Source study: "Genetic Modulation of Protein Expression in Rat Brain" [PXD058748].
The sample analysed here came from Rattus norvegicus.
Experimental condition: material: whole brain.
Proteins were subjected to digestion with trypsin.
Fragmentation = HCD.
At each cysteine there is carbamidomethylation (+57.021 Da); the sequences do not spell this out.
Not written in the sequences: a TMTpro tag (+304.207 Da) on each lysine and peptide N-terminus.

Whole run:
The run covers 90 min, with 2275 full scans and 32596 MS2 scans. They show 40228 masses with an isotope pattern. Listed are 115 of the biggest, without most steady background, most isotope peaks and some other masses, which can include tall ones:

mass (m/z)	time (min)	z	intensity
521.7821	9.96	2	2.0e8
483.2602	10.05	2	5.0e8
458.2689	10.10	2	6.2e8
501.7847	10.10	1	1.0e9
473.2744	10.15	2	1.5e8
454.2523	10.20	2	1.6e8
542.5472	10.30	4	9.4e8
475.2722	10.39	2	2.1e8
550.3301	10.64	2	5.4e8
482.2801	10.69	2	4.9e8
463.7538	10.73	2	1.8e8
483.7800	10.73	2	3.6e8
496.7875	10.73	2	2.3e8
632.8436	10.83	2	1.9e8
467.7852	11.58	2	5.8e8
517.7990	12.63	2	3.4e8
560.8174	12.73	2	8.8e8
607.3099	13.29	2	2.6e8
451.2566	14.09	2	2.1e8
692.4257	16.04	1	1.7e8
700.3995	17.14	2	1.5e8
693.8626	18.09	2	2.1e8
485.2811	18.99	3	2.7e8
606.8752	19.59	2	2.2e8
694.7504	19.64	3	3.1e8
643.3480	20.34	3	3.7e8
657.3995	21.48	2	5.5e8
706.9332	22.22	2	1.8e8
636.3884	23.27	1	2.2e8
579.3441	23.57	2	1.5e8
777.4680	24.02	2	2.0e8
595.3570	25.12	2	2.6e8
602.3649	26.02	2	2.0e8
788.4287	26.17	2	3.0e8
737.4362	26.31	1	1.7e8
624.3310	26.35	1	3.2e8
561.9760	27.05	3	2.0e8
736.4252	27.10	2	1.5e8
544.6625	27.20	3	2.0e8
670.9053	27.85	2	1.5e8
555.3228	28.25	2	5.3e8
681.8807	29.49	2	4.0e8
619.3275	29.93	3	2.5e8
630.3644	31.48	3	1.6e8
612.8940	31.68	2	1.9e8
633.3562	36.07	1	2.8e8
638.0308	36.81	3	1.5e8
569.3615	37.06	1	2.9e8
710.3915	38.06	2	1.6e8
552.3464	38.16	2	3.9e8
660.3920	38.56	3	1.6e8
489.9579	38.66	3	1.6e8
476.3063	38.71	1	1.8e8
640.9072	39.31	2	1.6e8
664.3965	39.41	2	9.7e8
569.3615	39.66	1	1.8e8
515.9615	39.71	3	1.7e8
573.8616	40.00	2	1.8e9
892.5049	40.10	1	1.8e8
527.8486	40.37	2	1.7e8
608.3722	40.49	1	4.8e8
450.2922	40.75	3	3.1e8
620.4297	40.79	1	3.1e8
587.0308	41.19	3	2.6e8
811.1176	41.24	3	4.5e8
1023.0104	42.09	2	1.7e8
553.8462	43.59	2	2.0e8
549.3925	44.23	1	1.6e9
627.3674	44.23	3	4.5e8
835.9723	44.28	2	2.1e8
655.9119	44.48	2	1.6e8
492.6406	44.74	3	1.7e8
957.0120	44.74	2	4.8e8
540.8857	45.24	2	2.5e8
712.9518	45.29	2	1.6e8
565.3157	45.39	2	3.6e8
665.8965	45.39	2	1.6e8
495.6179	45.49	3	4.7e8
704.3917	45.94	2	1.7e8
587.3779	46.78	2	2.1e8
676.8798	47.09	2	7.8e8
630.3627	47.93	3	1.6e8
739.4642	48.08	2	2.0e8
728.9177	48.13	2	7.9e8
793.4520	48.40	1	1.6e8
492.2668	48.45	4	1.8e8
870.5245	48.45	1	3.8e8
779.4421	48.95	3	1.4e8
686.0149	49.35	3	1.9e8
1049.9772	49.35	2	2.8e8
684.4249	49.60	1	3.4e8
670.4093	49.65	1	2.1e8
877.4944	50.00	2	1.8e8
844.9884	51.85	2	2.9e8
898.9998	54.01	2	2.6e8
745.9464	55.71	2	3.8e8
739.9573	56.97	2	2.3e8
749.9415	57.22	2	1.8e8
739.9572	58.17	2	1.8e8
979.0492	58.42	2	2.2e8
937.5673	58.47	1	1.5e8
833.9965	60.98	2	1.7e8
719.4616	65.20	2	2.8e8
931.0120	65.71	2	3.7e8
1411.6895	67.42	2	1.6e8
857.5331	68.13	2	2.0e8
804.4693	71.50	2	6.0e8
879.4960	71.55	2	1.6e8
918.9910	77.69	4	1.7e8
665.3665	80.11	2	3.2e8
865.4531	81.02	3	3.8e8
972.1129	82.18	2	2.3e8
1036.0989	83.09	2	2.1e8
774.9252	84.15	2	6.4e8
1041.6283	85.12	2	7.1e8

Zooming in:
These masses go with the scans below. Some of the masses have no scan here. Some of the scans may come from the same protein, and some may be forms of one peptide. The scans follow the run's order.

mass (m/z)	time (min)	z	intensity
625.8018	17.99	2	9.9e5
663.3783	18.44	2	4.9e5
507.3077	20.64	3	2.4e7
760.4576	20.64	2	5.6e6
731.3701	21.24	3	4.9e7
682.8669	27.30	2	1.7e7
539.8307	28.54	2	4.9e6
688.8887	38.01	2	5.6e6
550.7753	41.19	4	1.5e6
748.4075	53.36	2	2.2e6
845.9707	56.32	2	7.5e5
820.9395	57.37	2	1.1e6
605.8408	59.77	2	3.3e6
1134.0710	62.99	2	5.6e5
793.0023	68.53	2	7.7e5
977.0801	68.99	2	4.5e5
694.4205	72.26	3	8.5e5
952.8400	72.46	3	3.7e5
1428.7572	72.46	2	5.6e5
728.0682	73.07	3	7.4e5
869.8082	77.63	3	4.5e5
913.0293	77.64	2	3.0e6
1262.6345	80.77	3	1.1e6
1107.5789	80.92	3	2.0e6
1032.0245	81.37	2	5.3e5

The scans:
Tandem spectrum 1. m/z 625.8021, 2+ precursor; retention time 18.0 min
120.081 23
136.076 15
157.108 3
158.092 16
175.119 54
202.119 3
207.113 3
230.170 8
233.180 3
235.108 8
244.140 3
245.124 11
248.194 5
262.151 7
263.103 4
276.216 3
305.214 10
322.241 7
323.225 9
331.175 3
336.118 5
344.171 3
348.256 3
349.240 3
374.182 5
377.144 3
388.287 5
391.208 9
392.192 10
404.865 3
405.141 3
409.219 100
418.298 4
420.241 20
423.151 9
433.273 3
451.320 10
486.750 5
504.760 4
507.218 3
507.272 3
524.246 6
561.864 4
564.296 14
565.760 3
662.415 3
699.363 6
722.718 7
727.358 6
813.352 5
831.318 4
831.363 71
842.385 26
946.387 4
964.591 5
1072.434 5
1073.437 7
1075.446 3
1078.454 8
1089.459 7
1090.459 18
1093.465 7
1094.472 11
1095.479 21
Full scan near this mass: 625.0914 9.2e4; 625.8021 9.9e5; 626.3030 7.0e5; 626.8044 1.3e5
Rank 1: DSGYDFSR
Assignment confidence: 99%
Alternatives: nothing close
Protein: Sterol regulatory element-binding protein cleavage-activating protein (Scap, A2RRU4)
Fragment ions:
m/z 120.081: immonium F
m/z 136.076: immonium Y
m/z 157.108: y(1)-H2O
m/z 158.092: y(1)-NH3
m/z 175.119: y(1)
m/z 207.113: int. FS-CO
m/z 235.108: int. FS
m/z 244.140: y(2)-H2O
m/z 245.124: y(2)-NH3
m/z 262.151: y(2)
m/z 263.103: int. DF
m/z 305.214: tag ion
m/z 336.118: int. GYD
m/z 391.208: y(3)-H2O
m/z 392.192: y(3)-NH3
m/z 409.219: y(3)
m/z 420.241: b(1)
m/z 423.151: int. SGYD
m/z 507.218: y(4)-NH3
m/z 507.272: b(2)
m/z 524.246: y(4)
m/z 564.296: b(3)
m/z 699.363: a(4)
m/z 727.358: b(4)
m/z 813.352: y(7)-H2O
m/z 831.363: y(7)
m/z 842.385: b(5)

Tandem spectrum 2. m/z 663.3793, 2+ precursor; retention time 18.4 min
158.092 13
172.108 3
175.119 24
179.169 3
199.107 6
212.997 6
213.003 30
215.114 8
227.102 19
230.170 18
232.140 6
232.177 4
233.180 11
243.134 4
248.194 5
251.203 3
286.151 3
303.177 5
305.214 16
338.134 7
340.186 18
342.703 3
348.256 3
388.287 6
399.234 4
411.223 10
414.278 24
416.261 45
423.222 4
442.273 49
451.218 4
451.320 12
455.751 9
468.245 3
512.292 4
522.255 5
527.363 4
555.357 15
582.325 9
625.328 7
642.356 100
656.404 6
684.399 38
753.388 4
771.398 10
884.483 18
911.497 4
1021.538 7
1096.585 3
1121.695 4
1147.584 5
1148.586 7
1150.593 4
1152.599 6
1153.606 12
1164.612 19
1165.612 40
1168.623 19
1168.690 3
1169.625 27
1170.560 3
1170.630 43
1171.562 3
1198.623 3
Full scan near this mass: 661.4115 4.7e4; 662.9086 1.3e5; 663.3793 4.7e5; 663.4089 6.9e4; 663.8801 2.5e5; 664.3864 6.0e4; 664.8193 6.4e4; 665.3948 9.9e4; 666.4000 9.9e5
Rank 1: HIEPELAGR
Assignment confidence: 99%
Alternatives: nothing close
Protein: CCZ1 homolog, vacuolar protein trafficking and biogenesis associated (Ccz1, A0A0G2JUB1)
Fragment ions:
m/z 158.092: y(1)-NH3
m/z 175.119: y(1)
m/z 199.107: int. EP-CO
m/z 215.114: y(2)-NH3
m/z 227.102: int. EP
m/z 232.140: y(2)
m/z 243.134: int. IE
m/z 286.151: y(3)-NH3
m/z 303.177: y(3)
m/z 305.214: tag ion
m/z 340.186: int. IEP
m/z 399.234: y(4)-NH3
m/z 411.223: int. PELA
m/z 414.278: a(1)
m/z 416.261: y(4)
m/z 442.273: b(1)
m/z 455.751: b(5)(2+)
m/z 468.245: int. PELAG
m/z 512.292: b(6)(2+)
m/z 527.363: a(2)
m/z 555.357: b(2)
m/z 625.328: y(6)-NH3
m/z 642.356: y(6)
m/z 656.404: a(3)
m/z 684.399: b(3)
m/z 753.388: y(7)-H2O
m/z 771.398: y(7)
m/z 884.483: y(8)

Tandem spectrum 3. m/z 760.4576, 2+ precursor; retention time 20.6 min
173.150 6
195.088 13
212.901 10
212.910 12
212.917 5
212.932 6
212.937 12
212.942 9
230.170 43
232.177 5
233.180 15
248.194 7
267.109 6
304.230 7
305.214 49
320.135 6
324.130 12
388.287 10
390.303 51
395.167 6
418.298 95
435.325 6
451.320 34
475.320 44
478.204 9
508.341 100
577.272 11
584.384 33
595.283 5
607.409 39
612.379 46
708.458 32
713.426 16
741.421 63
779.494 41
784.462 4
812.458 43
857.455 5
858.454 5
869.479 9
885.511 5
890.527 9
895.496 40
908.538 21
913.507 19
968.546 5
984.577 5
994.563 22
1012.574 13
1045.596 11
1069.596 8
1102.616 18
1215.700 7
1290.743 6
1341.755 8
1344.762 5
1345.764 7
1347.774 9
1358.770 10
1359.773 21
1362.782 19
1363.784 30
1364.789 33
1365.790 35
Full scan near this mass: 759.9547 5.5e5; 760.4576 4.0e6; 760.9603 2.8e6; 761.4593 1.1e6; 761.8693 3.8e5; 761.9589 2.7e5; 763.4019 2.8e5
Rank 1: LGHEATVGK
Assignment confidence: 99%
Alternatives: nothing close
Protein: ATP-citrate synthase (Acly, P16638)
Fragment ions:
m/z 195.088: int. GH
m/z 267.109: int. HE
m/z 305.214: tag ion
m/z 324.130: int. GHE
m/z 390.303: a(1)
m/z 395.167: int. GHEA
m/z 418.298: b(1)
m/z 451.320: y(1)
m/z 475.320: b(2)
m/z 508.341: y(2)
m/z 584.384: a(3)
m/z 607.409: y(3)
m/z 612.379: b(3)
m/z 708.458: y(4)
m/z 713.426: a(4)
m/z 741.421: b(4)
m/z 779.494: y(5)
m/z 784.462: a(5)
m/z 812.458: b(5)
m/z 885.511: a(6)
m/z 890.527: y(6)-H2O
m/z 895.496: b(6)-H2O
m/z 908.538: y(6)
m/z 913.507: b(6)
m/z 984.577: a(7)
m/z 994.563: b(7)-H2O
m/z 1012.574: b(7)
m/z 1045.596: y(7)
m/z 1069.596: b(8)
m/z 1102.616: y(8)

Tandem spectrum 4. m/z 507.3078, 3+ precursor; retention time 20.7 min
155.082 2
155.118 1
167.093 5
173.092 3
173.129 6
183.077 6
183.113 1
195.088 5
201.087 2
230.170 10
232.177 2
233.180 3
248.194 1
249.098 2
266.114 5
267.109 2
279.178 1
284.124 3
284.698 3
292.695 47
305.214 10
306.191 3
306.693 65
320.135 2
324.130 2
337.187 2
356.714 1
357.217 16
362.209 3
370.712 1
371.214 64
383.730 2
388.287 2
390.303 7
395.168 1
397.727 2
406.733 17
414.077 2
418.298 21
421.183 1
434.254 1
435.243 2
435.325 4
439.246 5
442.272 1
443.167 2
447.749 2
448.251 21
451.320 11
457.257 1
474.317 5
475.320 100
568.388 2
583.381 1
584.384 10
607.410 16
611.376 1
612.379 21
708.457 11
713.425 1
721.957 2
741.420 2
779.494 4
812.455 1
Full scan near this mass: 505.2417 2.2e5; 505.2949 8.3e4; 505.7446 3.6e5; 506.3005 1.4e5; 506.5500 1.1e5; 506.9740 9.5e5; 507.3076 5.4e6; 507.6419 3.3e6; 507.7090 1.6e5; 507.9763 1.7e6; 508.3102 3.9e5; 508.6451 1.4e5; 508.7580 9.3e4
The same neutral mass as scan 3, in a different charge state and at about the same time. The peaks in common include scan 3's b(2), b(3), b(4), b(5), y(1), y(3), y(4) and y(5).
Rank 1: LGHEATVGK
Assignment confidence: 99%
Alternatives: nothing close
Protein: ATP-citrate synthase (Acly, P16638)
Fragment ions:
m/z 155.082: int. AT-H2O
m/z 167.093: int. GH-CO
m/z 173.092: int. AT
m/z 183.077: int. EA-H2O
m/z 195.088: int. GH
m/z 201.087: int. EA
m/z 249.098: int. HE-H2O
m/z 267.109: int. HE
m/z 305.214: tag ion
m/z 306.693: b(3)(2+)
m/z 324.130: int. GHE
m/z 362.209: b(4)-H2O(2+)
m/z 371.214: b(4)(2+)
m/z 390.303: a(1)
m/z 395.168: int. GHEA
m/z 397.727: b(5)-H2O(2+)
m/z 406.733: b(5)(2+)
m/z 418.298: b(1)
m/z 448.251: b(6)-H2O(2+)
m/z 451.320: y(1)
m/z 457.257: b(6)(2+)
m/z 475.320: b(2)
m/z 584.384: a(3)
m/z 607.410: y(3)
m/z 612.379: b(3)
m/z 708.457: y(4)
m/z 713.425: a(4)
m/z 741.420: b(4)
m/z 779.494: y(5)
m/z 812.455: b(5)

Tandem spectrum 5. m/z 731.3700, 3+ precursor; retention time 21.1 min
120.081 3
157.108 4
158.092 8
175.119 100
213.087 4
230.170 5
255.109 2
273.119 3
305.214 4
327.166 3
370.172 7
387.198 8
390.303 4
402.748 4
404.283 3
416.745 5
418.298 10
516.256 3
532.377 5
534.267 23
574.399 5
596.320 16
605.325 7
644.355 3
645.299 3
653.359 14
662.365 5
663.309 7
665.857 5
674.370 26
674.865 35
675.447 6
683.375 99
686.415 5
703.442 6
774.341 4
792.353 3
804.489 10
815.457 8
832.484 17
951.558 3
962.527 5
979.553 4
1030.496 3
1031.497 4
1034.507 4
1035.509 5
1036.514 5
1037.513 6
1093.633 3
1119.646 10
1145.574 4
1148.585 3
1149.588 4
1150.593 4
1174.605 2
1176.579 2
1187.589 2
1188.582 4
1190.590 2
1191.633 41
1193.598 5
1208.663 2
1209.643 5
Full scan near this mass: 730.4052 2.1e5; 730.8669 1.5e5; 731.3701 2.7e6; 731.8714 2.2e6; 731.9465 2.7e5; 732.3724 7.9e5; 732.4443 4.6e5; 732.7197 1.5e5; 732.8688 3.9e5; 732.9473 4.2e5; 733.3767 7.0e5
Rank 1: TLREFEEAFYQQNGR
Assignment confidence: 75%
Alternatives: nothing close
Protein: Protein FAM13B (Fam13b, A0A8I5ZRM9), if the peptide is right
Fragment ions:
m/z 120.081: immonium F
m/z 157.108: y(1)-H2O
m/z 158.092: y(1)-NH3
m/z 175.119: y(1)
m/z 305.214: tag ion
m/z 402.748: b(4)(2+)
m/z 596.320: b(7)-H2O(2+)
m/z 605.325: b(7)(2+)
m/z 675.447: b(3)
m/z 804.489: b(4)
m/z 951.558: b(5)
m/z 1191.633: b(7)-H2O
m/z 1209.643: b(7)

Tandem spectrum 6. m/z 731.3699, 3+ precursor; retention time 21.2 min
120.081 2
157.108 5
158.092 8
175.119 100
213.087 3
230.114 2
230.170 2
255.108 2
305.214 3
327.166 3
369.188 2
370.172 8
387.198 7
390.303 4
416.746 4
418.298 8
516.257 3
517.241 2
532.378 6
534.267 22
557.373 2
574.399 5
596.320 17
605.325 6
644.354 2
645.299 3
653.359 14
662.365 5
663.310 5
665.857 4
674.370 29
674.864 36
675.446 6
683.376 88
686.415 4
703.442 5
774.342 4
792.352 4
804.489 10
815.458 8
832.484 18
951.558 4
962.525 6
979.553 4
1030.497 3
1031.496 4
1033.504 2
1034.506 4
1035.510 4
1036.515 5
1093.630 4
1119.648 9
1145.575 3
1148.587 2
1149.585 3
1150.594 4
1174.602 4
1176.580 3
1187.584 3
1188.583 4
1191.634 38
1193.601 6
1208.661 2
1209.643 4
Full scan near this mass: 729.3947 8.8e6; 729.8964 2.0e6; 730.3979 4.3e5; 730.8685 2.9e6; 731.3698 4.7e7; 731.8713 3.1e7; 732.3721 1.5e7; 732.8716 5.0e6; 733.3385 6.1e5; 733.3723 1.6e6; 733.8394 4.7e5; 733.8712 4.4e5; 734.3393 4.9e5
Rank 1: TLREFEEAFYQQNGR
Assignment confidence: 90%
Alternatives: nothing close
Protein: Protein FAM13B (Fam13b, A0A8I5ZRM9)
Fragment ions:
m/z 120.081: immonium F
m/z 157.108: y(1)-H2O
m/z 158.092: y(1)-NH3
m/z 175.119: y(1)
m/z 305.214: tag ion
m/z 596.320: b(7)-H2O(2+)
m/z 605.325: b(7)(2+)
m/z 675.446: b(3)
m/z 804.489: b(4)
m/z 951.558: b(5)
m/z 1191.634: b(7)-H2O
m/z 1209.643: b(7)

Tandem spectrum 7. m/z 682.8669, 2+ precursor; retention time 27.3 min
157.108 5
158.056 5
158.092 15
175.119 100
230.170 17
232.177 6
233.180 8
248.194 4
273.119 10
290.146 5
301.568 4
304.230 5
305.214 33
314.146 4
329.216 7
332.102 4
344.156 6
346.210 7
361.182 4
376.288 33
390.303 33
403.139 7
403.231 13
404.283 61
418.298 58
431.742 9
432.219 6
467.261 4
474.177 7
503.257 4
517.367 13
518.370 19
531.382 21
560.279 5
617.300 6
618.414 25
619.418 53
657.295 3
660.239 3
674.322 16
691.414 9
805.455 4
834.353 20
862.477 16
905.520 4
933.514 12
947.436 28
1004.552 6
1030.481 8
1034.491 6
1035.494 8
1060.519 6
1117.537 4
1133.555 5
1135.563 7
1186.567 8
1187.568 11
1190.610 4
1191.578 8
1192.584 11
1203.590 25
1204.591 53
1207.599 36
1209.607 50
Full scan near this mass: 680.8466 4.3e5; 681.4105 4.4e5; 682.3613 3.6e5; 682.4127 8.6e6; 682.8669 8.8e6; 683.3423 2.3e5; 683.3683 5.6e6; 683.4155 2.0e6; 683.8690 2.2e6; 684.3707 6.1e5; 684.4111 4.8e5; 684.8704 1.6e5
Rank 1: LLCGGGAAADR
Assignment confidence: 99%
Alternatives: nothing close
Protein: Aldehyde dehydrogenase, mitochondrial (Aldh2, P11884)
Fragment ions:
m/z 157.108: y(1)-H2O
m/z 158.092: y(1)-NH3
m/z 175.119: y(1)
m/z 273.119: y(2)-NH3
m/z 290.146: y(2)
m/z 305.214: tag ion
m/z 332.102: int. CGGG
m/z 344.156: y(3)-NH3
m/z 361.182: y(3)
m/z 390.303: a(1)
m/z 418.298: b(1)
m/z 432.219: y(4)
m/z 503.257: y(5)
m/z 531.382: b(2)
m/z 560.279: y(6)
m/z 617.300: y(7)
m/z 657.295: y(8)-NH3
m/z 674.322: y(8)
m/z 691.414: b(3)
m/z 805.455: b(5)
m/z 834.353: y(9)
m/z 862.477: b(6)
m/z 905.520: a(7)
m/z 933.514: b(7)
m/z 947.436: y(10)
m/z 1004.552: b(8)
m/z 1190.610: b(10)

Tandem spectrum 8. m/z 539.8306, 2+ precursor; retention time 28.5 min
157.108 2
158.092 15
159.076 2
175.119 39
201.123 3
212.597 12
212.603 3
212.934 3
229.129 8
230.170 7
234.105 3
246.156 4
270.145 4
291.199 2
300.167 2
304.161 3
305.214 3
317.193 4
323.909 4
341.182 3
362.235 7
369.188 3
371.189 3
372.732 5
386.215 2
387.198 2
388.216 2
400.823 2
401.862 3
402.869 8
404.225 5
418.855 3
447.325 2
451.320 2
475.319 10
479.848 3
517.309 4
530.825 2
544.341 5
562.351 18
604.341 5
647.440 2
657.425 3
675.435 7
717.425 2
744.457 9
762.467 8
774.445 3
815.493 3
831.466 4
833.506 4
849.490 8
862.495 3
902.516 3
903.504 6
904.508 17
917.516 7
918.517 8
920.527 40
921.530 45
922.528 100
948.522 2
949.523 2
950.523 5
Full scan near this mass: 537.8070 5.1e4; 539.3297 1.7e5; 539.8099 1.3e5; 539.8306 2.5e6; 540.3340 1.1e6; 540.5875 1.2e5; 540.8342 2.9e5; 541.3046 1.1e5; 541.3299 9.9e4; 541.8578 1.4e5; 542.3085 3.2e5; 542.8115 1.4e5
Rank 1: GLSLSAAR
Assignment confidence: 99%
Alternatives: nothing close
Protein: Solute carrier family 12 member 5 (Slc12a5, Q63633) (or a close relative)
Fragment ions:
m/z 157.108: y(1)-H2O
m/z 158.092: y(1)-NH3
m/z 175.119: y(1)
m/z 229.129: y(2)-NH3
m/z 246.156: y(2)
m/z 300.167: y(3)-NH3
m/z 305.214: tag ion
m/z 317.193: y(3)
m/z 362.235: b(1)
m/z 386.215: y(4)-H2O
m/z 387.198: y(4)-NH3
m/z 404.225: y(4)
m/z 447.325: a(2)
m/z 475.319: b(2)
m/z 517.309: y(5)
m/z 530.825: parent-H2O(2+)
m/z 544.341: b(3)-H2O
m/z 562.351: b(3)
m/z 604.341: y(6)
m/z 647.440: a(4)
m/z 657.425: b(4)-H2O
m/z 675.435: b(4)
m/z 717.425: y(7)
m/z 744.457: b(5)-H2O
m/z 762.467: b(5)
m/z 815.493: b(6)-H2O
m/z 833.506: b(6)

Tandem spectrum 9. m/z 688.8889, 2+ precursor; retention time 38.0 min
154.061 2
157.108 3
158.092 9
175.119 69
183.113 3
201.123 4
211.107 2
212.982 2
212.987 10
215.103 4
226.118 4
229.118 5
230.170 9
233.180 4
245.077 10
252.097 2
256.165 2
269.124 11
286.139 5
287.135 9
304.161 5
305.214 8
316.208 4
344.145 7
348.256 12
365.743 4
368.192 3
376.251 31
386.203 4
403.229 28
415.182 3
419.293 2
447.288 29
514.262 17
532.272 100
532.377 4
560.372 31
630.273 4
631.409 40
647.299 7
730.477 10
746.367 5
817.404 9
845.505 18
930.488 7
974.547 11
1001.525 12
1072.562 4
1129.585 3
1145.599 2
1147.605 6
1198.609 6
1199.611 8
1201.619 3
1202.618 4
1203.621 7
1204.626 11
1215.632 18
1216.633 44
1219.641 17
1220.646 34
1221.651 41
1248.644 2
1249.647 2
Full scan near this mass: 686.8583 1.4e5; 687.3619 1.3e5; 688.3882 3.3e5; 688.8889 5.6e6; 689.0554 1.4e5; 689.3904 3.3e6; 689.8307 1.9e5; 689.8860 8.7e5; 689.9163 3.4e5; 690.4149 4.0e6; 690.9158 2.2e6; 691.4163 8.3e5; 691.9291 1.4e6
Rank 1: AALAVDEVER
Assignment confidence: 99%
Alternatives: nothing close
Protein: Eukaryotic translation initiation factor 4 gamma 1 (Eif4g1, D3ZU13)
Fragment ions:
m/z 157.108: y(1)-H2O
m/z 158.092: y(1)-NH3
m/z 175.119: y(1)
m/z 201.123: int. EV-CO
m/z 211.107: int. EV-H2O
m/z 215.103: int. VD
m/z 229.118: int. EV
m/z 245.077: int. DE
m/z 256.165: int. ALA
m/z 286.139: int. AVD
m/z 287.135: y(2)-NH3
m/z 304.161: y(2)
m/z 305.214: tag ion
m/z 344.145: int. VDE
m/z 348.256: a(1)
m/z 376.251: b(1)
m/z 386.203: y(3)-NH3
m/z 403.229: y(3)
m/z 415.182: int. AVDE
m/z 419.293: a(2)
m/z 447.288: b(2)
m/z 514.262: y(4)-H2O
m/z 532.272: y(4)
m/z 532.377: a(3)
m/z 560.372: b(3)
m/z 630.273: y(5)-NH3
m/z 631.409: b(4)
m/z 647.299: y(5)
m/z 730.477: b(5)
m/z 746.367: y(6)
m/z 817.404: y(7)
m/z 845.505: b(6)
m/z 930.488: y(8)
m/z 974.547: b(7)
m/z 1001.525: y(9)

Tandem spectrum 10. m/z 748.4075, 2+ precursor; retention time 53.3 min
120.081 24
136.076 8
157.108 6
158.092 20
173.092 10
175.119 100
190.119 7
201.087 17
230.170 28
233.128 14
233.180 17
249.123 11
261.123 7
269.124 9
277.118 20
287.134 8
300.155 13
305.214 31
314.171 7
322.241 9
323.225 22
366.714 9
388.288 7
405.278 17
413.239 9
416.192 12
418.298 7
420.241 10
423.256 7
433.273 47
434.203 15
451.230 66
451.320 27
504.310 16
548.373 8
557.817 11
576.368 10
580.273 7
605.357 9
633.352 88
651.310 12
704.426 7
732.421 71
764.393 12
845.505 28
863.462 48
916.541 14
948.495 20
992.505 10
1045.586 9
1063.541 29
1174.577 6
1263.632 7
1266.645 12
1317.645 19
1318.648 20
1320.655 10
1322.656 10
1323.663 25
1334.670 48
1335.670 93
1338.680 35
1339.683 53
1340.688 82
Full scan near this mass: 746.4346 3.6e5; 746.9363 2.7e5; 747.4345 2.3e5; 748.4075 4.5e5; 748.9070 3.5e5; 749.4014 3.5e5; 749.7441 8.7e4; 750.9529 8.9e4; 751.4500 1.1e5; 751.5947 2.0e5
Rank 1: QAEVLAEFER
Assignment confidence: 99%
Alternatives: nothing close
Protein: U4/U6 small nuclear ribonucleoprotein Prp4 (Prpf4, D4A7J8)
Fragment ions:
m/z 120.081: immonium F
m/z 157.108: y(1)-H2O
m/z 158.092: y(1)-NH3
m/z 173.092: int. AE-CO
m/z 175.119: y(1)
m/z 201.087: int. AE
m/z 249.123: int. EF-CO
m/z 277.118: int. EF
m/z 287.134: y(2)-NH3
m/z 300.155: int. AEV
m/z 305.214: tag ion
m/z 314.171: int. LAE
m/z 405.278: a(1)
m/z 413.239: int. AEVL
m/z 433.273: b(1)
m/z 434.203: y(3)-NH3
m/z 451.230: y(3)
m/z 504.310: b(2)
m/z 580.273: y(4)
m/z 605.357: a(3)
m/z 633.352: b(3)
m/z 651.310: y(5)
m/z 704.426: a(4)
m/z 732.421: b(4)
m/z 764.393: y(6)
m/z 845.505: b(5)
m/z 863.462: y(7)
m/z 916.541: b(6)
m/z 992.505: y(8)
m/z 1045.586: b(7)
m/z 1063.541: y(9)

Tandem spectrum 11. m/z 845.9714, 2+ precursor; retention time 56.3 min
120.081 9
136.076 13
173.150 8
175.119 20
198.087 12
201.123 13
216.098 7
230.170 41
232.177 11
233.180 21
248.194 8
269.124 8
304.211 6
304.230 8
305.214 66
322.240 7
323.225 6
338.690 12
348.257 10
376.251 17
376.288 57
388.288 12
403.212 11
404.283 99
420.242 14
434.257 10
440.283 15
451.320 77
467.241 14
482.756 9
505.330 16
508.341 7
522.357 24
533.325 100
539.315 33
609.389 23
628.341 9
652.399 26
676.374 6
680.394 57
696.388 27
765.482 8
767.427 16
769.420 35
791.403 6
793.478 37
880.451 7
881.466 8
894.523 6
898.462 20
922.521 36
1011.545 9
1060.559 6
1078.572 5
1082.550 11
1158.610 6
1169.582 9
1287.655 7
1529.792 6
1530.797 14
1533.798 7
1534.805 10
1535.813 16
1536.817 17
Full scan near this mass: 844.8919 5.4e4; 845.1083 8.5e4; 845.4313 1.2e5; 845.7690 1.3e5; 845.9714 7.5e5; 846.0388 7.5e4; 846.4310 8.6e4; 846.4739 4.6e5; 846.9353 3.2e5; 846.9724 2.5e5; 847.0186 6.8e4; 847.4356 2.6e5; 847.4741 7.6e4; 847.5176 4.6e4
Rank 1: VEFLECSAK
Assignment confidence: 99%
Alternatives: nothing close
Protein: Signal recognition particle receptor subunit beta (Q7TP24)
Fragment ions:
m/z 120.081: immonium F
m/z 305.214: tag ion
m/z 376.288: a(1)
m/z 404.283: b(1)
m/z 451.320: y(1)
m/z 505.330: a(2)
m/z 522.357: y(2)
m/z 533.325: b(2)
m/z 609.389: y(3)
m/z 652.399: a(3)
m/z 680.394: b(3)
m/z 765.482: a(4)
m/z 769.420: y(4)
m/z 793.478: b(4)
m/z 880.451: y(5)-H2O
m/z 894.523: a(5)
m/z 898.462: y(5)
m/z 922.521: b(5)
m/z 1011.545: y(6)
m/z 1082.550: b(6)
m/z 1158.610: y(7)
m/z 1169.582: b(7)
m/z 1287.655: y(8)

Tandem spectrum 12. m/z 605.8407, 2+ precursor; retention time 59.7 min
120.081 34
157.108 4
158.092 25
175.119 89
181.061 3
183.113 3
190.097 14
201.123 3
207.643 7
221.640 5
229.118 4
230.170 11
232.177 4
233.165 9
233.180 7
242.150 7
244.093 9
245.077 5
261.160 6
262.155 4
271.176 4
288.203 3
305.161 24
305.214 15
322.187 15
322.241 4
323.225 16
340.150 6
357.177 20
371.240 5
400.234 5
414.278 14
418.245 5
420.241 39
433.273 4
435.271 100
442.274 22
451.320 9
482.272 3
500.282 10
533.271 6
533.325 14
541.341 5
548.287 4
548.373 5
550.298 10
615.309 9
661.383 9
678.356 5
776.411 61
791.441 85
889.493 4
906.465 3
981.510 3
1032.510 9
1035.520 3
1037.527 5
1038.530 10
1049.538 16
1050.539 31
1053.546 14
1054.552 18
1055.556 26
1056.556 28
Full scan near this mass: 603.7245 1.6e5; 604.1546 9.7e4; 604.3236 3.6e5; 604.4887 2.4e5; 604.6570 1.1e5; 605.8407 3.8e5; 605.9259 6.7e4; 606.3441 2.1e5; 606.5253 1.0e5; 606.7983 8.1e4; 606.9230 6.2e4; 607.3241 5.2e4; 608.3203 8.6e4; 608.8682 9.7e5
Rank 1: DLQDIFR
Assignment confidence: 45%
Alternatives: DLQDLFR, 45%
These differ only by I and L, which have the same mass.
Protein: Signal peptide peptidase-like 2B (Sppl2b, Q5PQL3) (or a close relative)
Fragment ions (top candidate):
m/z 120.081: immonium F
m/z 157.108: y(1)-H2O
m/z 158.092: y(1)-NH3
m/z 175.119: y(1)
m/z 201.123: int. DI-CO
m/z 229.118: int. DI
m/z 233.165: int. IF-CO
m/z 242.150: int. LQ
m/z 244.093: int. QD
m/z 261.160: int. IF
m/z 305.161: y(2)-NH3
m/z 305.214: tag ion
m/z 322.187: y(2)
m/z 357.177: int. LQD
m/z 418.245: y(3)-NH3
m/z 420.241: b(1)
m/z 435.271: y(3)
m/z 533.271: y(4)-NH3
m/z 533.325: b(2)
m/z 550.298: y(4)
m/z 661.383: b(3)
m/z 678.356: y(5)
m/z 776.411: b(4)
m/z 791.441: y(6)
m/z 889.493: b(5)

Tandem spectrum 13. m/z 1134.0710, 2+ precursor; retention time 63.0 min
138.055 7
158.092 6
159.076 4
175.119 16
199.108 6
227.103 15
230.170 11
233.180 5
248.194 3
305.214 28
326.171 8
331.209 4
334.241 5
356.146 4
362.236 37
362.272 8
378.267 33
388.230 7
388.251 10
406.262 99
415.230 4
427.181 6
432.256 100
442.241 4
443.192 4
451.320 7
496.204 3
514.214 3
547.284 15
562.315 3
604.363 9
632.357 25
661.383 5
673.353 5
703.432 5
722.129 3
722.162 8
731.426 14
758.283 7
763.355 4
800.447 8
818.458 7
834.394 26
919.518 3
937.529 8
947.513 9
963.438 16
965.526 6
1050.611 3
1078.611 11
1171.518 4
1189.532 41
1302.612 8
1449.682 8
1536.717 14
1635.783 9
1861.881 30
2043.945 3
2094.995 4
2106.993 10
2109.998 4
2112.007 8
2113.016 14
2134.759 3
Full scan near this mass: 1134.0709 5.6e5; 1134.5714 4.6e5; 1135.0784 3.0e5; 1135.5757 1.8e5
Rank 1: TPEVSFLPEEASEDTGVR
Assignment confidence: 99%
Alternatives: nothing close
Protein: Splicing factor, arginine/serine-rich 19 (Scaf1, Q63624)
Fragment ions:
m/z 158.092: y(1)-NH3
m/z 159.076: int. AS
m/z 175.119: y(1)
m/z 199.108: int. PE-CO
m/z 227.103: int. PE
m/z 305.214: tag ion
m/z 326.171: int. PEV
m/z 331.209: y(3)
m/z 356.146: int. PEE
m/z 378.267: a(1)
m/z 406.262: b(1)
m/z 415.230: y(4)-NH3
m/z 427.181: int. PEEA
m/z 432.256: y(4)
m/z 514.214: int. PEEAS
m/z 547.284: y(5)
m/z 604.363: a(3)
m/z 632.357: b(3)
m/z 673.353: int. PEVSFL
m/z 703.432: a(4)
m/z 731.426: b(4)
m/z 763.355: y(7)
m/z 800.447: b(5)-H2O
m/z 818.458: b(5)
m/z 834.394: y(8)
m/z 937.529: a(6)
m/z 947.513: b(6)-H2O
m/z 963.438: y(9)
m/z 965.526: b(6)
m/z 1050.611: a(7)
m/z 1078.611: b(7)
m/z 1171.518: y(11)-H2O
m/z 1189.532: y(11)
m/z 1302.612: y(12)
m/z 1449.682: y(13)
m/z 1536.717: y(14)
m/z 1635.783: y(15)
m/z 1861.881: y(17)

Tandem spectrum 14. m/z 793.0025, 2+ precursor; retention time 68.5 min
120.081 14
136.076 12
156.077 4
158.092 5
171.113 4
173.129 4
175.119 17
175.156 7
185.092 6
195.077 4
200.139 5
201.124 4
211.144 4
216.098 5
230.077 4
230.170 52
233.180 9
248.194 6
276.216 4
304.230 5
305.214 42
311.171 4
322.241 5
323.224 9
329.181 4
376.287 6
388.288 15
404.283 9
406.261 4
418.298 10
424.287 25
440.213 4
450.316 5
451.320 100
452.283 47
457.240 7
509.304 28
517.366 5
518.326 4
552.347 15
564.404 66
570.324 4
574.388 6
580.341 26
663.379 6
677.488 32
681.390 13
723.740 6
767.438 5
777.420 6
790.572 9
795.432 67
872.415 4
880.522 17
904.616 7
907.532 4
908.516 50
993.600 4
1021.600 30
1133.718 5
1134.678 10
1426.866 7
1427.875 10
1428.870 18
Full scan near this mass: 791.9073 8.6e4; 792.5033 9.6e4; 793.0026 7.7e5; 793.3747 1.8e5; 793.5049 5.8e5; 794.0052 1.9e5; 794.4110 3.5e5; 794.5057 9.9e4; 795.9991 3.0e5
Rank 1: FGATNIILK
Assignment confidence: 99%
Alternatives: nothing close
Protein: Lysophosphatidylglycerol acyltransferase 1 (Lpgat1, F1LTX8)
Fragment ions:
m/z 120.081: immonium F
m/z 216.098: int. TN
m/z 305.214: tag ion
m/z 311.171: int. TNI-H2O
m/z 329.181: int. TNI
m/z 424.287: a(1)
m/z 451.320: y(1)
m/z 452.283: b(1)
m/z 509.304: b(2)
m/z 552.347: a(3)
m/z 564.404: y(2)
m/z 580.341: b(3)
m/z 663.379: b(4)-H2O
m/z 677.488: y(3)
m/z 681.390: b(4)
m/z 767.438: a(5)
m/z 777.420: b(5)-H2O
m/z 790.572: y(4)
m/z 795.432: b(5)
m/z 880.522: a(6)
m/z 904.616: y(5)
m/z 908.516: b(6)
m/z 993.600: a(7)
m/z 1021.600: b(7)
m/z 1133.718: y(8)
m/z 1134.678: b(8)

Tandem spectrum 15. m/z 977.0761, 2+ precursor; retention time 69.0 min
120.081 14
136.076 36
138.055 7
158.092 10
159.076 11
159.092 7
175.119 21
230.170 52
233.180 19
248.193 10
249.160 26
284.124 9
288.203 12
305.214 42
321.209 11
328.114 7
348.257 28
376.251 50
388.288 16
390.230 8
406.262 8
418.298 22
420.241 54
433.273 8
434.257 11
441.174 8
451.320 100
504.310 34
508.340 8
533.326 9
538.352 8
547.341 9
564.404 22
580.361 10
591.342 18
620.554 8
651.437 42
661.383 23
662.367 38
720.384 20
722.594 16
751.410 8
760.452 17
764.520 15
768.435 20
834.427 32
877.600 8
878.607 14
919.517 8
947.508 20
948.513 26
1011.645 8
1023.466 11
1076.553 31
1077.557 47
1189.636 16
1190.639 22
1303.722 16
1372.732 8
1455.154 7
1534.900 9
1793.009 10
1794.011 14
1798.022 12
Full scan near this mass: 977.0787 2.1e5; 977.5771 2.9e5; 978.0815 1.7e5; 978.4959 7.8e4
Rank 1: AQSENLELLSLK
Assignment confidence: 99%
Alternatives: nothing close
Protein: Hyccin PI4KA lipid kinase complex subunit 1 (Hycc1, A0ABK0M1U5)
Fragment ions:
m/z 305.214: tag ion
m/z 348.257: a(1)
m/z 376.251: b(1)
m/z 451.320: y(1)
m/z 504.310: b(2)
m/z 564.404: y(2)
m/z 591.342: b(3)
m/z 651.437: y(3)
m/z 720.384: b(4)
m/z 764.520: y(4)
m/z 834.427: b(5)
m/z 877.600: y(5)
m/z 919.517: a(6)
m/z 947.508: b(6)
m/z 1076.553: b(7)
m/z 1189.636: b(8)
m/z 1190.639: b(8) iso1
m/z 1372.732: b(10)-NH3

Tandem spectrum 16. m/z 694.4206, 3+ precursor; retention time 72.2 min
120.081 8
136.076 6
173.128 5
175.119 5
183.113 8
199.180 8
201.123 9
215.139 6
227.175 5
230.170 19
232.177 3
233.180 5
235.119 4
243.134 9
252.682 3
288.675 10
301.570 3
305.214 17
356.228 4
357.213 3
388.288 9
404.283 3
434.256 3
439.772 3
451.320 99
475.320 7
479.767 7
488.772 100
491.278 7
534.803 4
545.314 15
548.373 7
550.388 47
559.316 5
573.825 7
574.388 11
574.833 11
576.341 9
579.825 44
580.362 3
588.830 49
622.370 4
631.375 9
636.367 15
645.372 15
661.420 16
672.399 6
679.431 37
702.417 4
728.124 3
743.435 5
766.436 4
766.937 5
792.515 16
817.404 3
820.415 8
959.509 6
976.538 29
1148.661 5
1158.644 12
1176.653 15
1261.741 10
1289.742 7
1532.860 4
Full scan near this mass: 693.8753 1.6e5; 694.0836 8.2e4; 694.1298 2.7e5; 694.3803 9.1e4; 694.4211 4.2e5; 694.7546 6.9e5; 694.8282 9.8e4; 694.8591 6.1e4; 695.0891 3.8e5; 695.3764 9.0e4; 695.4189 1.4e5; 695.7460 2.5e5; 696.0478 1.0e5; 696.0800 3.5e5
Rank 1: RDLATDLSLIEVK
Assignment confidence: 99%
Alternatives: nothing close
Protein: Microtubule-associated protein 2 (Map2, P15146)
Fragment ions:
m/z 173.128: int. LS-CO
m/z 183.113: int. LS-H2O
m/z 199.180: int. LI-CO
m/z 201.123: int. LS
m/z 215.139: int. IE-CO
m/z 227.175: int. LI
m/z 243.134: int. IE
m/z 288.675: b(2)(2+)
m/z 305.214: tag ion
m/z 451.320: y(1)
m/z 479.767: b(6)-H2O(2+)
m/z 488.772: b(6)(2+)
m/z 545.314: b(7)(2+)
m/z 550.388: y(2)
m/z 559.316: b(2)-NH3
m/z 576.341: b(2)
m/z 579.825: b(8)-H2O(2+)
m/z 588.830: b(8)(2+)
m/z 636.367: b(9)-H2O(2+)
m/z 645.372: b(9)(2+)
m/z 661.420: y(3)-H2O
m/z 672.399: b(3)-NH3
m/z 679.431: y(3)
m/z 743.435: b(4)-NH3
m/z 766.436: b(11)(2+)
m/z 766.937: b(11)(2+) iso1
m/z 792.515: y(4)
m/z 959.509: b(6)-NH3
m/z 976.538: b(6)
m/z 1148.661: a(8)
m/z 1158.644: b(8)-H2O
m/z 1176.653: b(8)
m/z 1261.741: a(9)
m/z 1289.742: b(9)

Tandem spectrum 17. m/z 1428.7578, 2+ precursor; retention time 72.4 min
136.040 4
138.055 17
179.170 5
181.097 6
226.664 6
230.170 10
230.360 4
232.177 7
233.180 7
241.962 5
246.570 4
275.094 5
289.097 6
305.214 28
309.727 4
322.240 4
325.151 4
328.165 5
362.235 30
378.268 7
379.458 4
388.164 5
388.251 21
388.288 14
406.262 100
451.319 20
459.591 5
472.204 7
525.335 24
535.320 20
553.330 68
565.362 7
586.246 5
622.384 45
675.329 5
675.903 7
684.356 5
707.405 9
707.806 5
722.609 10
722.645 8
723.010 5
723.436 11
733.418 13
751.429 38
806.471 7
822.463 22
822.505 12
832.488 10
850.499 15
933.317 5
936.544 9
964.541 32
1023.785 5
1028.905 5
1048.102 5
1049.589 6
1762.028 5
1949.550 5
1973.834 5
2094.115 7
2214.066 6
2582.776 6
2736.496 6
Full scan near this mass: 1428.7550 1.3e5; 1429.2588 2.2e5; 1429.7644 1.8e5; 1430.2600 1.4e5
Rank 1: TFPTVNPSTGEVICQVAEGNK
Assignment confidence: 99%
Alternatives: nothing close
Protein: Aldehyde dehydrogenase, mitochondrial (Aldh2, P11884)
Fragment ions:
m/z 289.097: int. CQ
m/z 305.214: tag ion
m/z 378.268: a(1)
m/z 388.164: int. CQV
m/z 406.262: b(1)
m/z 451.319: y(1)
m/z 472.204: int. PSTGE
m/z 525.335: a(2)
m/z 535.320: b(2)-H2O
m/z 553.330: b(2)
m/z 565.362: y(2)
m/z 622.384: y(3)
m/z 723.436: a(4)
m/z 733.418: b(4)-H2O
m/z 751.429: b(4)
m/z 822.463: y(5)
m/z 822.505: a(5)
m/z 832.488: b(5)-H2O
m/z 850.499: b(5)
m/z 936.544: a(6)
m/z 964.541: b(6)
m/z 1049.589: y(7)

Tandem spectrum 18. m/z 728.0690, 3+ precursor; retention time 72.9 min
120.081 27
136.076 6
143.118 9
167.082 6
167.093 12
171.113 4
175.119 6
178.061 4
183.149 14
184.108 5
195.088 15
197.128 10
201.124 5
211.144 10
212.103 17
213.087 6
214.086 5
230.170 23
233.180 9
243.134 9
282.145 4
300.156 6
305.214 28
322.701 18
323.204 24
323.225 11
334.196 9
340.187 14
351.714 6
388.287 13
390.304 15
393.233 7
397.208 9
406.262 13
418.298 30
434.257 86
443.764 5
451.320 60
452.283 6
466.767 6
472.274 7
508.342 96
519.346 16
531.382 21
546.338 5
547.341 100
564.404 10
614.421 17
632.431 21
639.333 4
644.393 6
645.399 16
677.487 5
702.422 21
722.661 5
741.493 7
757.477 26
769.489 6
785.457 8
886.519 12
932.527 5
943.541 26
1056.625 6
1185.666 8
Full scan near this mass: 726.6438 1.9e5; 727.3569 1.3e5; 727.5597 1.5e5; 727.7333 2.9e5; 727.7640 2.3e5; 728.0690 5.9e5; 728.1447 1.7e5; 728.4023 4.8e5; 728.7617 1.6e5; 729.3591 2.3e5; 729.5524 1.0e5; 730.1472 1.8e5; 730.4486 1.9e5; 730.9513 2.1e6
Rank 1: EIPIEGLEFM(+15.99)GHGK selected as M+1
Assignment confidence: 90%
Alternatives: LEPIWNEVGLEM(+15.99)K, 5%
More than one peptide fits the precursor and some of the fragments.
Protein: RCG21156 (Triap1, A6J1U8)
Fragment ions (top candidate):
m/z 120.081: immonium F
m/z 143.118: int. GL-CO
m/z 167.093: int. GH-CO
m/z 171.113: int. GL
m/z 183.149: int. IP-CO
m/z 195.088: int. GH
m/z 211.144: int. IP
m/z 243.134: int. IE
m/z 282.145: int. IEG-H2O
m/z 300.156: int. IEG
m/z 305.214: tag ion
m/z 323.204: y(3)(2+)
m/z 340.187: int. PIE
m/z 351.714: y(4)(2+)
m/z 397.208: int. PIEG
m/z 406.262: a(1)
m/z 434.257: b(1)
m/z 451.320: y(1)
m/z 508.342: y(2)
m/z 519.346: a(2)
m/z 547.341: b(2)
m/z 639.333: y(9)-H2O(2+)
m/z 644.393: b(3)
m/z 645.399: y(3)
m/z 702.422: y(4)
m/z 757.477: b(4)
m/z 785.457: y(5)-CH4SO
m/z 886.519: b(5)
m/z 932.527: y(6)-CH4SO
m/z 943.541: b(6)
m/z 1056.625: b(7)
m/z 1185.666: b(8)

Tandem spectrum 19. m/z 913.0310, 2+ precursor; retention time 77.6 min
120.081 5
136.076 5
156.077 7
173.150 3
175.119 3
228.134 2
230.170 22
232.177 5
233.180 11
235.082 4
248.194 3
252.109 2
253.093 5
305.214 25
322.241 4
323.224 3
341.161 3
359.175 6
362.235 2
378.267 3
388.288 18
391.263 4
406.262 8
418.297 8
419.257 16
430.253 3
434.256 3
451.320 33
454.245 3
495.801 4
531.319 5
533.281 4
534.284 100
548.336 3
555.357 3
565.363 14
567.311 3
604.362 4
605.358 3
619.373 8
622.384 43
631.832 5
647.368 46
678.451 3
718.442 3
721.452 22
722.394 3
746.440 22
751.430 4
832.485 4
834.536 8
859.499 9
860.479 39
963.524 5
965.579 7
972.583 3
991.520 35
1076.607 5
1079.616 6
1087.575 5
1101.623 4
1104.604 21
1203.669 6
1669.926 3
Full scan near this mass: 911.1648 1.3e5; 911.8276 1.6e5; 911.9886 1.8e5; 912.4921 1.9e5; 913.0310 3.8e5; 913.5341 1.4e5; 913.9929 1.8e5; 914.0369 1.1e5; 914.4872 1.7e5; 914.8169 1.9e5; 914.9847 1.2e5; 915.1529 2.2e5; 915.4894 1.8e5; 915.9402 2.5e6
Rank 1: NDIVNMLVGNK
Assignment confidence: 99%
Alternatives: nothing close
Protein: Ras-related protein Rab-18 (Rab18, Q5EB77)
Fragment ions:
m/z 305.214: tag ion
m/z 359.175: int. NML
m/z 391.263: a(1)
m/z 419.257: b(1)
m/z 451.320: y(1)
m/z 534.284: b(2)
m/z 548.336: y(2)-NH3
m/z 565.363: y(2)
m/z 605.358: y(3)-NH3
m/z 619.373: a(3)
m/z 622.384: y(3)
m/z 647.368: b(3)
m/z 718.442: a(4)
m/z 721.452: y(4)
m/z 746.440: b(4)
m/z 832.485: a(5)
m/z 834.536: y(5)
m/z 860.479: b(5)
m/z 963.524: a(6)
m/z 965.579: y(6)
m/z 991.520: b(6)
m/z 1076.607: a(7)
m/z 1079.616: y(7)
m/z 1087.575: b(7)-NH3
m/z 1104.604: b(7)
m/z 1203.669: b(8)

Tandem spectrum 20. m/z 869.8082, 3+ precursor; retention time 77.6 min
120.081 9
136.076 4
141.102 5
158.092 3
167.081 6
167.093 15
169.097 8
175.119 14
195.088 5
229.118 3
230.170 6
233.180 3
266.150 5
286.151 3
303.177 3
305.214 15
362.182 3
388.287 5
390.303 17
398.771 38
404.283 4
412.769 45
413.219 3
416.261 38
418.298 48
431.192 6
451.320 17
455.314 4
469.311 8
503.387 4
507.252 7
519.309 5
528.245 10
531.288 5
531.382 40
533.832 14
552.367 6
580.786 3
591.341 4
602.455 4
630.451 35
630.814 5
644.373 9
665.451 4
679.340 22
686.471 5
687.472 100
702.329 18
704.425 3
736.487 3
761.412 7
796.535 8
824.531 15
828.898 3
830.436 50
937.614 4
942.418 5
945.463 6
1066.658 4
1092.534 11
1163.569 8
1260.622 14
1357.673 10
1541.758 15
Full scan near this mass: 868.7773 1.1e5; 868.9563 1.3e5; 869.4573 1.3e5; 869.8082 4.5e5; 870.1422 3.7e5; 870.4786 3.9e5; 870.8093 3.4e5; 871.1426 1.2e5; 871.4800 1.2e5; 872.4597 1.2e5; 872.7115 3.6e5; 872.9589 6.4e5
Rank 1: ILVGHLEPSPPAFDGELDLQR
Assignment confidence: 99%
Alternatives: nothing close
Protein: Zinc finger protein 219 (Zfp219, A6KEF7)
Fragment ions:
m/z 120.081: immonium F
m/z 141.102: int. PA-CO
m/z 158.092: y(1)-NH3
m/z 167.093: int. GH-CO
m/z 169.097: int. PA
m/z 175.119: y(1)
m/z 195.088: int. GH
m/z 229.118: int. LD
m/z 266.150: y(4)(2+)
m/z 286.151: y(2)-NH3
m/z 303.177: y(2)
m/z 305.214: tag ion
m/z 390.303: a(1)
m/z 412.769: b(5)(2+)
m/z 413.219: int. PPAF
m/z 416.261: y(3)
m/z 418.298: b(1)
m/z 431.192: int. PAFD
m/z 469.311: b(6)(2+)
m/z 503.387: a(2)
m/z 528.245: int. PPAFD
m/z 531.288: y(4)
m/z 531.382: b(2)
m/z 533.832: b(7)(2+)
m/z 602.455: a(3)
m/z 630.451: b(3)
m/z 630.814: y(11)(2+)
m/z 644.373: y(5)
m/z 679.340: y(12)(2+)
m/z 687.472: b(4)
m/z 796.535: a(5)
m/z 824.531: b(5)
m/z 830.436: y(7)
m/z 937.614: b(6)
m/z 945.463: y(8)
m/z 1066.658: b(7)
m/z 1092.534: y(9)
m/z 1163.569: y(10)
m/z 1260.622: y(11)
m/z 1357.673: y(12)
m/z 1541.758: y(14)

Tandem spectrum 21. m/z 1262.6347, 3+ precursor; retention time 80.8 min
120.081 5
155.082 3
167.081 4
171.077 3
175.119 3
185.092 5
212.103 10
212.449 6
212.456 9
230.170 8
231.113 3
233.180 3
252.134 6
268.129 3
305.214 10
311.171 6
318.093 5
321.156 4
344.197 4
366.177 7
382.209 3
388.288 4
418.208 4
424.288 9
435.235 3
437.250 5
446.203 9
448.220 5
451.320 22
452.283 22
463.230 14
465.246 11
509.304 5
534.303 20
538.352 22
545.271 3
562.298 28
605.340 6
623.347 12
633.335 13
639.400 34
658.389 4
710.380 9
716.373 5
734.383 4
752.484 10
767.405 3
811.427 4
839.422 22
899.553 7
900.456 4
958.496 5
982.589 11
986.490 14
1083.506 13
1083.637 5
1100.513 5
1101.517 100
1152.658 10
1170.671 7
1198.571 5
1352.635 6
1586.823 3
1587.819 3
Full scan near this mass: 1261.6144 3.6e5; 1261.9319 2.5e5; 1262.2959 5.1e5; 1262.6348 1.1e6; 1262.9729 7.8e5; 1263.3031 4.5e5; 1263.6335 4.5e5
Rank 1: FGNSEFDPPGPNVATTTVSDDVSM(+15.99)TFITSK
Assignment confidence: 90%
Alternatives: nothing close
Protein: Eukaryotic translation initiation factor 3 subunit G (Eif3g, Q5RK09)
Fragment ions:
m/z 120.081: immonium F
m/z 155.082: int. PG
m/z 212.103: int. PN
m/z 252.134: int. PPG
m/z 305.214: tag ion
m/z 311.171: int. PNV
m/z 318.093: int. SDD
m/z 366.177: int. PGPN
m/z 382.209: int. PNVA
m/z 424.288: a(1)
m/z 451.320: y(1)
m/z 452.283: b(1)
m/z 463.230: int. PPGPN
m/z 465.246: int. PGPNV
m/z 509.304: b(2)
m/z 538.352: y(2)
m/z 562.298: int. PPGPNV
m/z 605.340: b(3)-H2O
m/z 623.347: b(3)
m/z 639.400: y(3)
m/z 710.380: b(4)
m/z 716.373: y(10)-NH3(2+)
m/z 752.484: y(4)
m/z 811.427: a(5)
m/z 839.422: b(5)
m/z 899.553: y(5)
m/z 958.496: a(6)
m/z 982.589: y(6)-H2O
m/z 986.490: b(6)
m/z 1083.506: b(7)-H2O
m/z 1083.637: y(7)-CH4SO
m/z 1101.517: b(7)
m/z 1170.671: y(8)-CH4SO
m/z 1198.571: b(8)
m/z 1352.635: b(10)
m/z 1586.823: y(12)-CH4SO
m/z 1587.819: y(12)-CH4SO iso1

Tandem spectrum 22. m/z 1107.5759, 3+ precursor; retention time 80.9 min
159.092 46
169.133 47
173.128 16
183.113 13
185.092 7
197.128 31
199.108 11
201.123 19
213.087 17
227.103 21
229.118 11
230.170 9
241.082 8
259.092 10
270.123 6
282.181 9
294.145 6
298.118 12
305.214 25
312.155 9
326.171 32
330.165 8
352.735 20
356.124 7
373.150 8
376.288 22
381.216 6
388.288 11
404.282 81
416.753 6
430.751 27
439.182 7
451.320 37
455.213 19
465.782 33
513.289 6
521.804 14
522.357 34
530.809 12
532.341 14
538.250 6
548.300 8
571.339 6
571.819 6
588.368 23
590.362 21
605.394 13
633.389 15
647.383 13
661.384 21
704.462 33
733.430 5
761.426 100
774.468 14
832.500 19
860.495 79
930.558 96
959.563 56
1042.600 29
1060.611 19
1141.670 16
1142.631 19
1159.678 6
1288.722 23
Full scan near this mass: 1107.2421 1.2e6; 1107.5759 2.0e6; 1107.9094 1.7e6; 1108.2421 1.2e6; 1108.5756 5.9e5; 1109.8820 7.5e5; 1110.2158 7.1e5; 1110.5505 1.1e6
Rank 1: VWGNVVTVEWADPVEEPDPEVM(+15.99)AK
Assignment confidence: 90%
Alternatives: nothing close
Protein: Heterogeneous nuclear ribonucleoprotein Q (Hnrnpr, Q566E4)
Fragment ions:
m/z 159.092: immonium W
m/z 169.133: int. PV-CO
m/z 173.128: int. VT-CO
m/z 183.113: int. VT-H2O
m/z 185.092: int. DP-CO
m/z 197.128: int. PV
m/z 199.108: int. EP-CO
m/z 201.123: int. VT
m/z 213.087: int. DP
m/z 227.103: int. EP
m/z 229.118: int. VE
m/z 241.082: int. EE-H2O
m/z 259.092: int. EE
m/z 305.214: tag ion
m/z 312.155: int. DPV
m/z 326.171: int. PVE
m/z 330.165: int. TVE
m/z 373.150: int. WAD
m/z 376.288: a(1)
m/z 404.282: b(1)
m/z 439.182: int. EPDP
m/z 451.320: y(1)
m/z 455.213: int. PVEE
m/z 522.357: y(2)
m/z 538.250: int. PDPEV
m/z 590.362: b(2)
m/z 605.394: y(3)-CH4SO
m/z 647.383: b(3)
m/z 704.462: y(4)-CH4SO
m/z 733.430: a(4)
m/z 761.426: b(4)
m/z 832.500: a(5)
m/z 860.495: b(5)
m/z 930.558: y(6)-CH4SO
m/z 959.563: b(6)
m/z 1042.600: b(7)-H2O
m/z 1060.611: b(7)
m/z 1141.670: b(8)-H2O
m/z 1142.631: y(8)-CH4SO
m/z 1159.678: b(8)
m/z 1288.722: b(9)

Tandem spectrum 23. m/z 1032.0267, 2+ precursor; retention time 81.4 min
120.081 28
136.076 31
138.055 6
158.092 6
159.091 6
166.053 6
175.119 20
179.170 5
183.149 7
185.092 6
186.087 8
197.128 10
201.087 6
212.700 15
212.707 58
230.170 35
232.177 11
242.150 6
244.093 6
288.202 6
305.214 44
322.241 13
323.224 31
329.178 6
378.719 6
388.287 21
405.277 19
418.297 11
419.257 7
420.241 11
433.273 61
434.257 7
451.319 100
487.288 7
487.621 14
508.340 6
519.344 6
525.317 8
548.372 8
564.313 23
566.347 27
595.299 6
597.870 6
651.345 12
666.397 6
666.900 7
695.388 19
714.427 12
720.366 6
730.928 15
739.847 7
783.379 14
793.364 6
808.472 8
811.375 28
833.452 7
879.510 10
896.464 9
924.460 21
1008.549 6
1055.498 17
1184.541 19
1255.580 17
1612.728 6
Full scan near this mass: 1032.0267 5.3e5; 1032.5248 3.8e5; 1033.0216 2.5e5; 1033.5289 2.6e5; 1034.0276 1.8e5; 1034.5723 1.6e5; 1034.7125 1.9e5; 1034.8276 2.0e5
Rank 1: QMSCLMEALEDK
Assignment confidence: 99%
Alternatives: nothing close
Protein: Golgi apparatus protein 1 (Glg1, Q62638)
Fragment ions:
m/z 201.087: int. EA
m/z 305.214: tag ion
m/z 405.277: a(1)
m/z 433.273: b(1)
m/z 451.319: y(1)
m/z 564.313: b(2)
m/z 566.347: y(2)
m/z 651.345: b(3)
m/z 695.388: y(3)
m/z 783.379: a(4)
m/z 793.364: b(4)-H2O
m/z 808.472: y(4)
m/z 811.375: b(4)
m/z 879.510: y(5)
m/z 896.464: a(5)
m/z 924.460: b(5)
m/z 1008.549: y(6)
m/z 1055.498: b(6)
m/z 1184.541: b(7)
m/z 1255.580: b(8)
m/z 1612.728: b(11)

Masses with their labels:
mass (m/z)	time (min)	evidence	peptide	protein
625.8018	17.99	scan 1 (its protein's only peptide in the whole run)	DSGYDFSR	Scap (rests on one peptide)
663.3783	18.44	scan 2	HIEPELAGR	Ccz1
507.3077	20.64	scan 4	LGHEATVGK	Acly
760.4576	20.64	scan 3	LGHEATVGK	Acly
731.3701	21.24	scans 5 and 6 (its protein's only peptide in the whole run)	TLREFEEAFYQQNGR	Fam13b (rests on one peptide)
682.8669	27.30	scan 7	LLCGGGAAADR	Aldh2
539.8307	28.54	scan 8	GLSLSAAR	Slc12a5 (or a close relative)
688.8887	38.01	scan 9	AALAVDEVER	Eif4g1
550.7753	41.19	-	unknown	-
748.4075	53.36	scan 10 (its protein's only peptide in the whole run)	QAEVLAEFER	Prpf4 (rests on one peptide)
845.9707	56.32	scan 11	VEFLECSAK	Signal recognition particle receptor subunit beta (Q7TP24)
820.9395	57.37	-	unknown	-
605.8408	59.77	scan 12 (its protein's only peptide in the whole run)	DLQDIFR (I or L uncertain)	Sppl2b (or a close relative) (rests on one peptide)
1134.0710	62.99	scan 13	TPEVSFLPEEASEDTGVR	Scaf1
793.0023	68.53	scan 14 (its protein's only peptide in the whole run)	FGATNIILK	Lpgat1 (rests on one peptide)
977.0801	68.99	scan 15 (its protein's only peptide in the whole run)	AQSENLELLSLK	Hycc1 (rests on one peptide)
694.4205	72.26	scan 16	RDLATDLSLIEVK	Map2
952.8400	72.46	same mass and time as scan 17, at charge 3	TFPTVNPSTGEVICQVAEGNK	Aldh2
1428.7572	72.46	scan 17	TFPTVNPSTGEVICQVAEGNK	Aldh2
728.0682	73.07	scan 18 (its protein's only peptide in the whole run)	EIPIEGLEFM(+15.99)GHGK selected as M+1	Triap1 (rests on one peptide)
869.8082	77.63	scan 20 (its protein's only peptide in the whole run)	ILVGHLEPSPPAFDGELDLQR	Zfp219 (rests on one peptide)
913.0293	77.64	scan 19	NDIVNMLVGNK	Rab18
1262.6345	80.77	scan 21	FGNSEFDPPGPNVATTTVSDDVSM(+15.99)TFITSK	Eif3g
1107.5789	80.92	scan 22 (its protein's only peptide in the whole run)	VWGNVVTVEWADPVEEPDPEVM(+15.99)AK	Hnrnpr (rests on one peptide)
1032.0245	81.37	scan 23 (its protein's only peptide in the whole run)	QMSCLMEALEDK	Glg1 (rests on one peptide)

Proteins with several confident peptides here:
- Scans 7 and 17: 2 peptides of Aldehyde dehydrogenase, mitochondrial (Aldh2, P11884). These scans cover residues 55-75 and 386-396 of its 519 residues.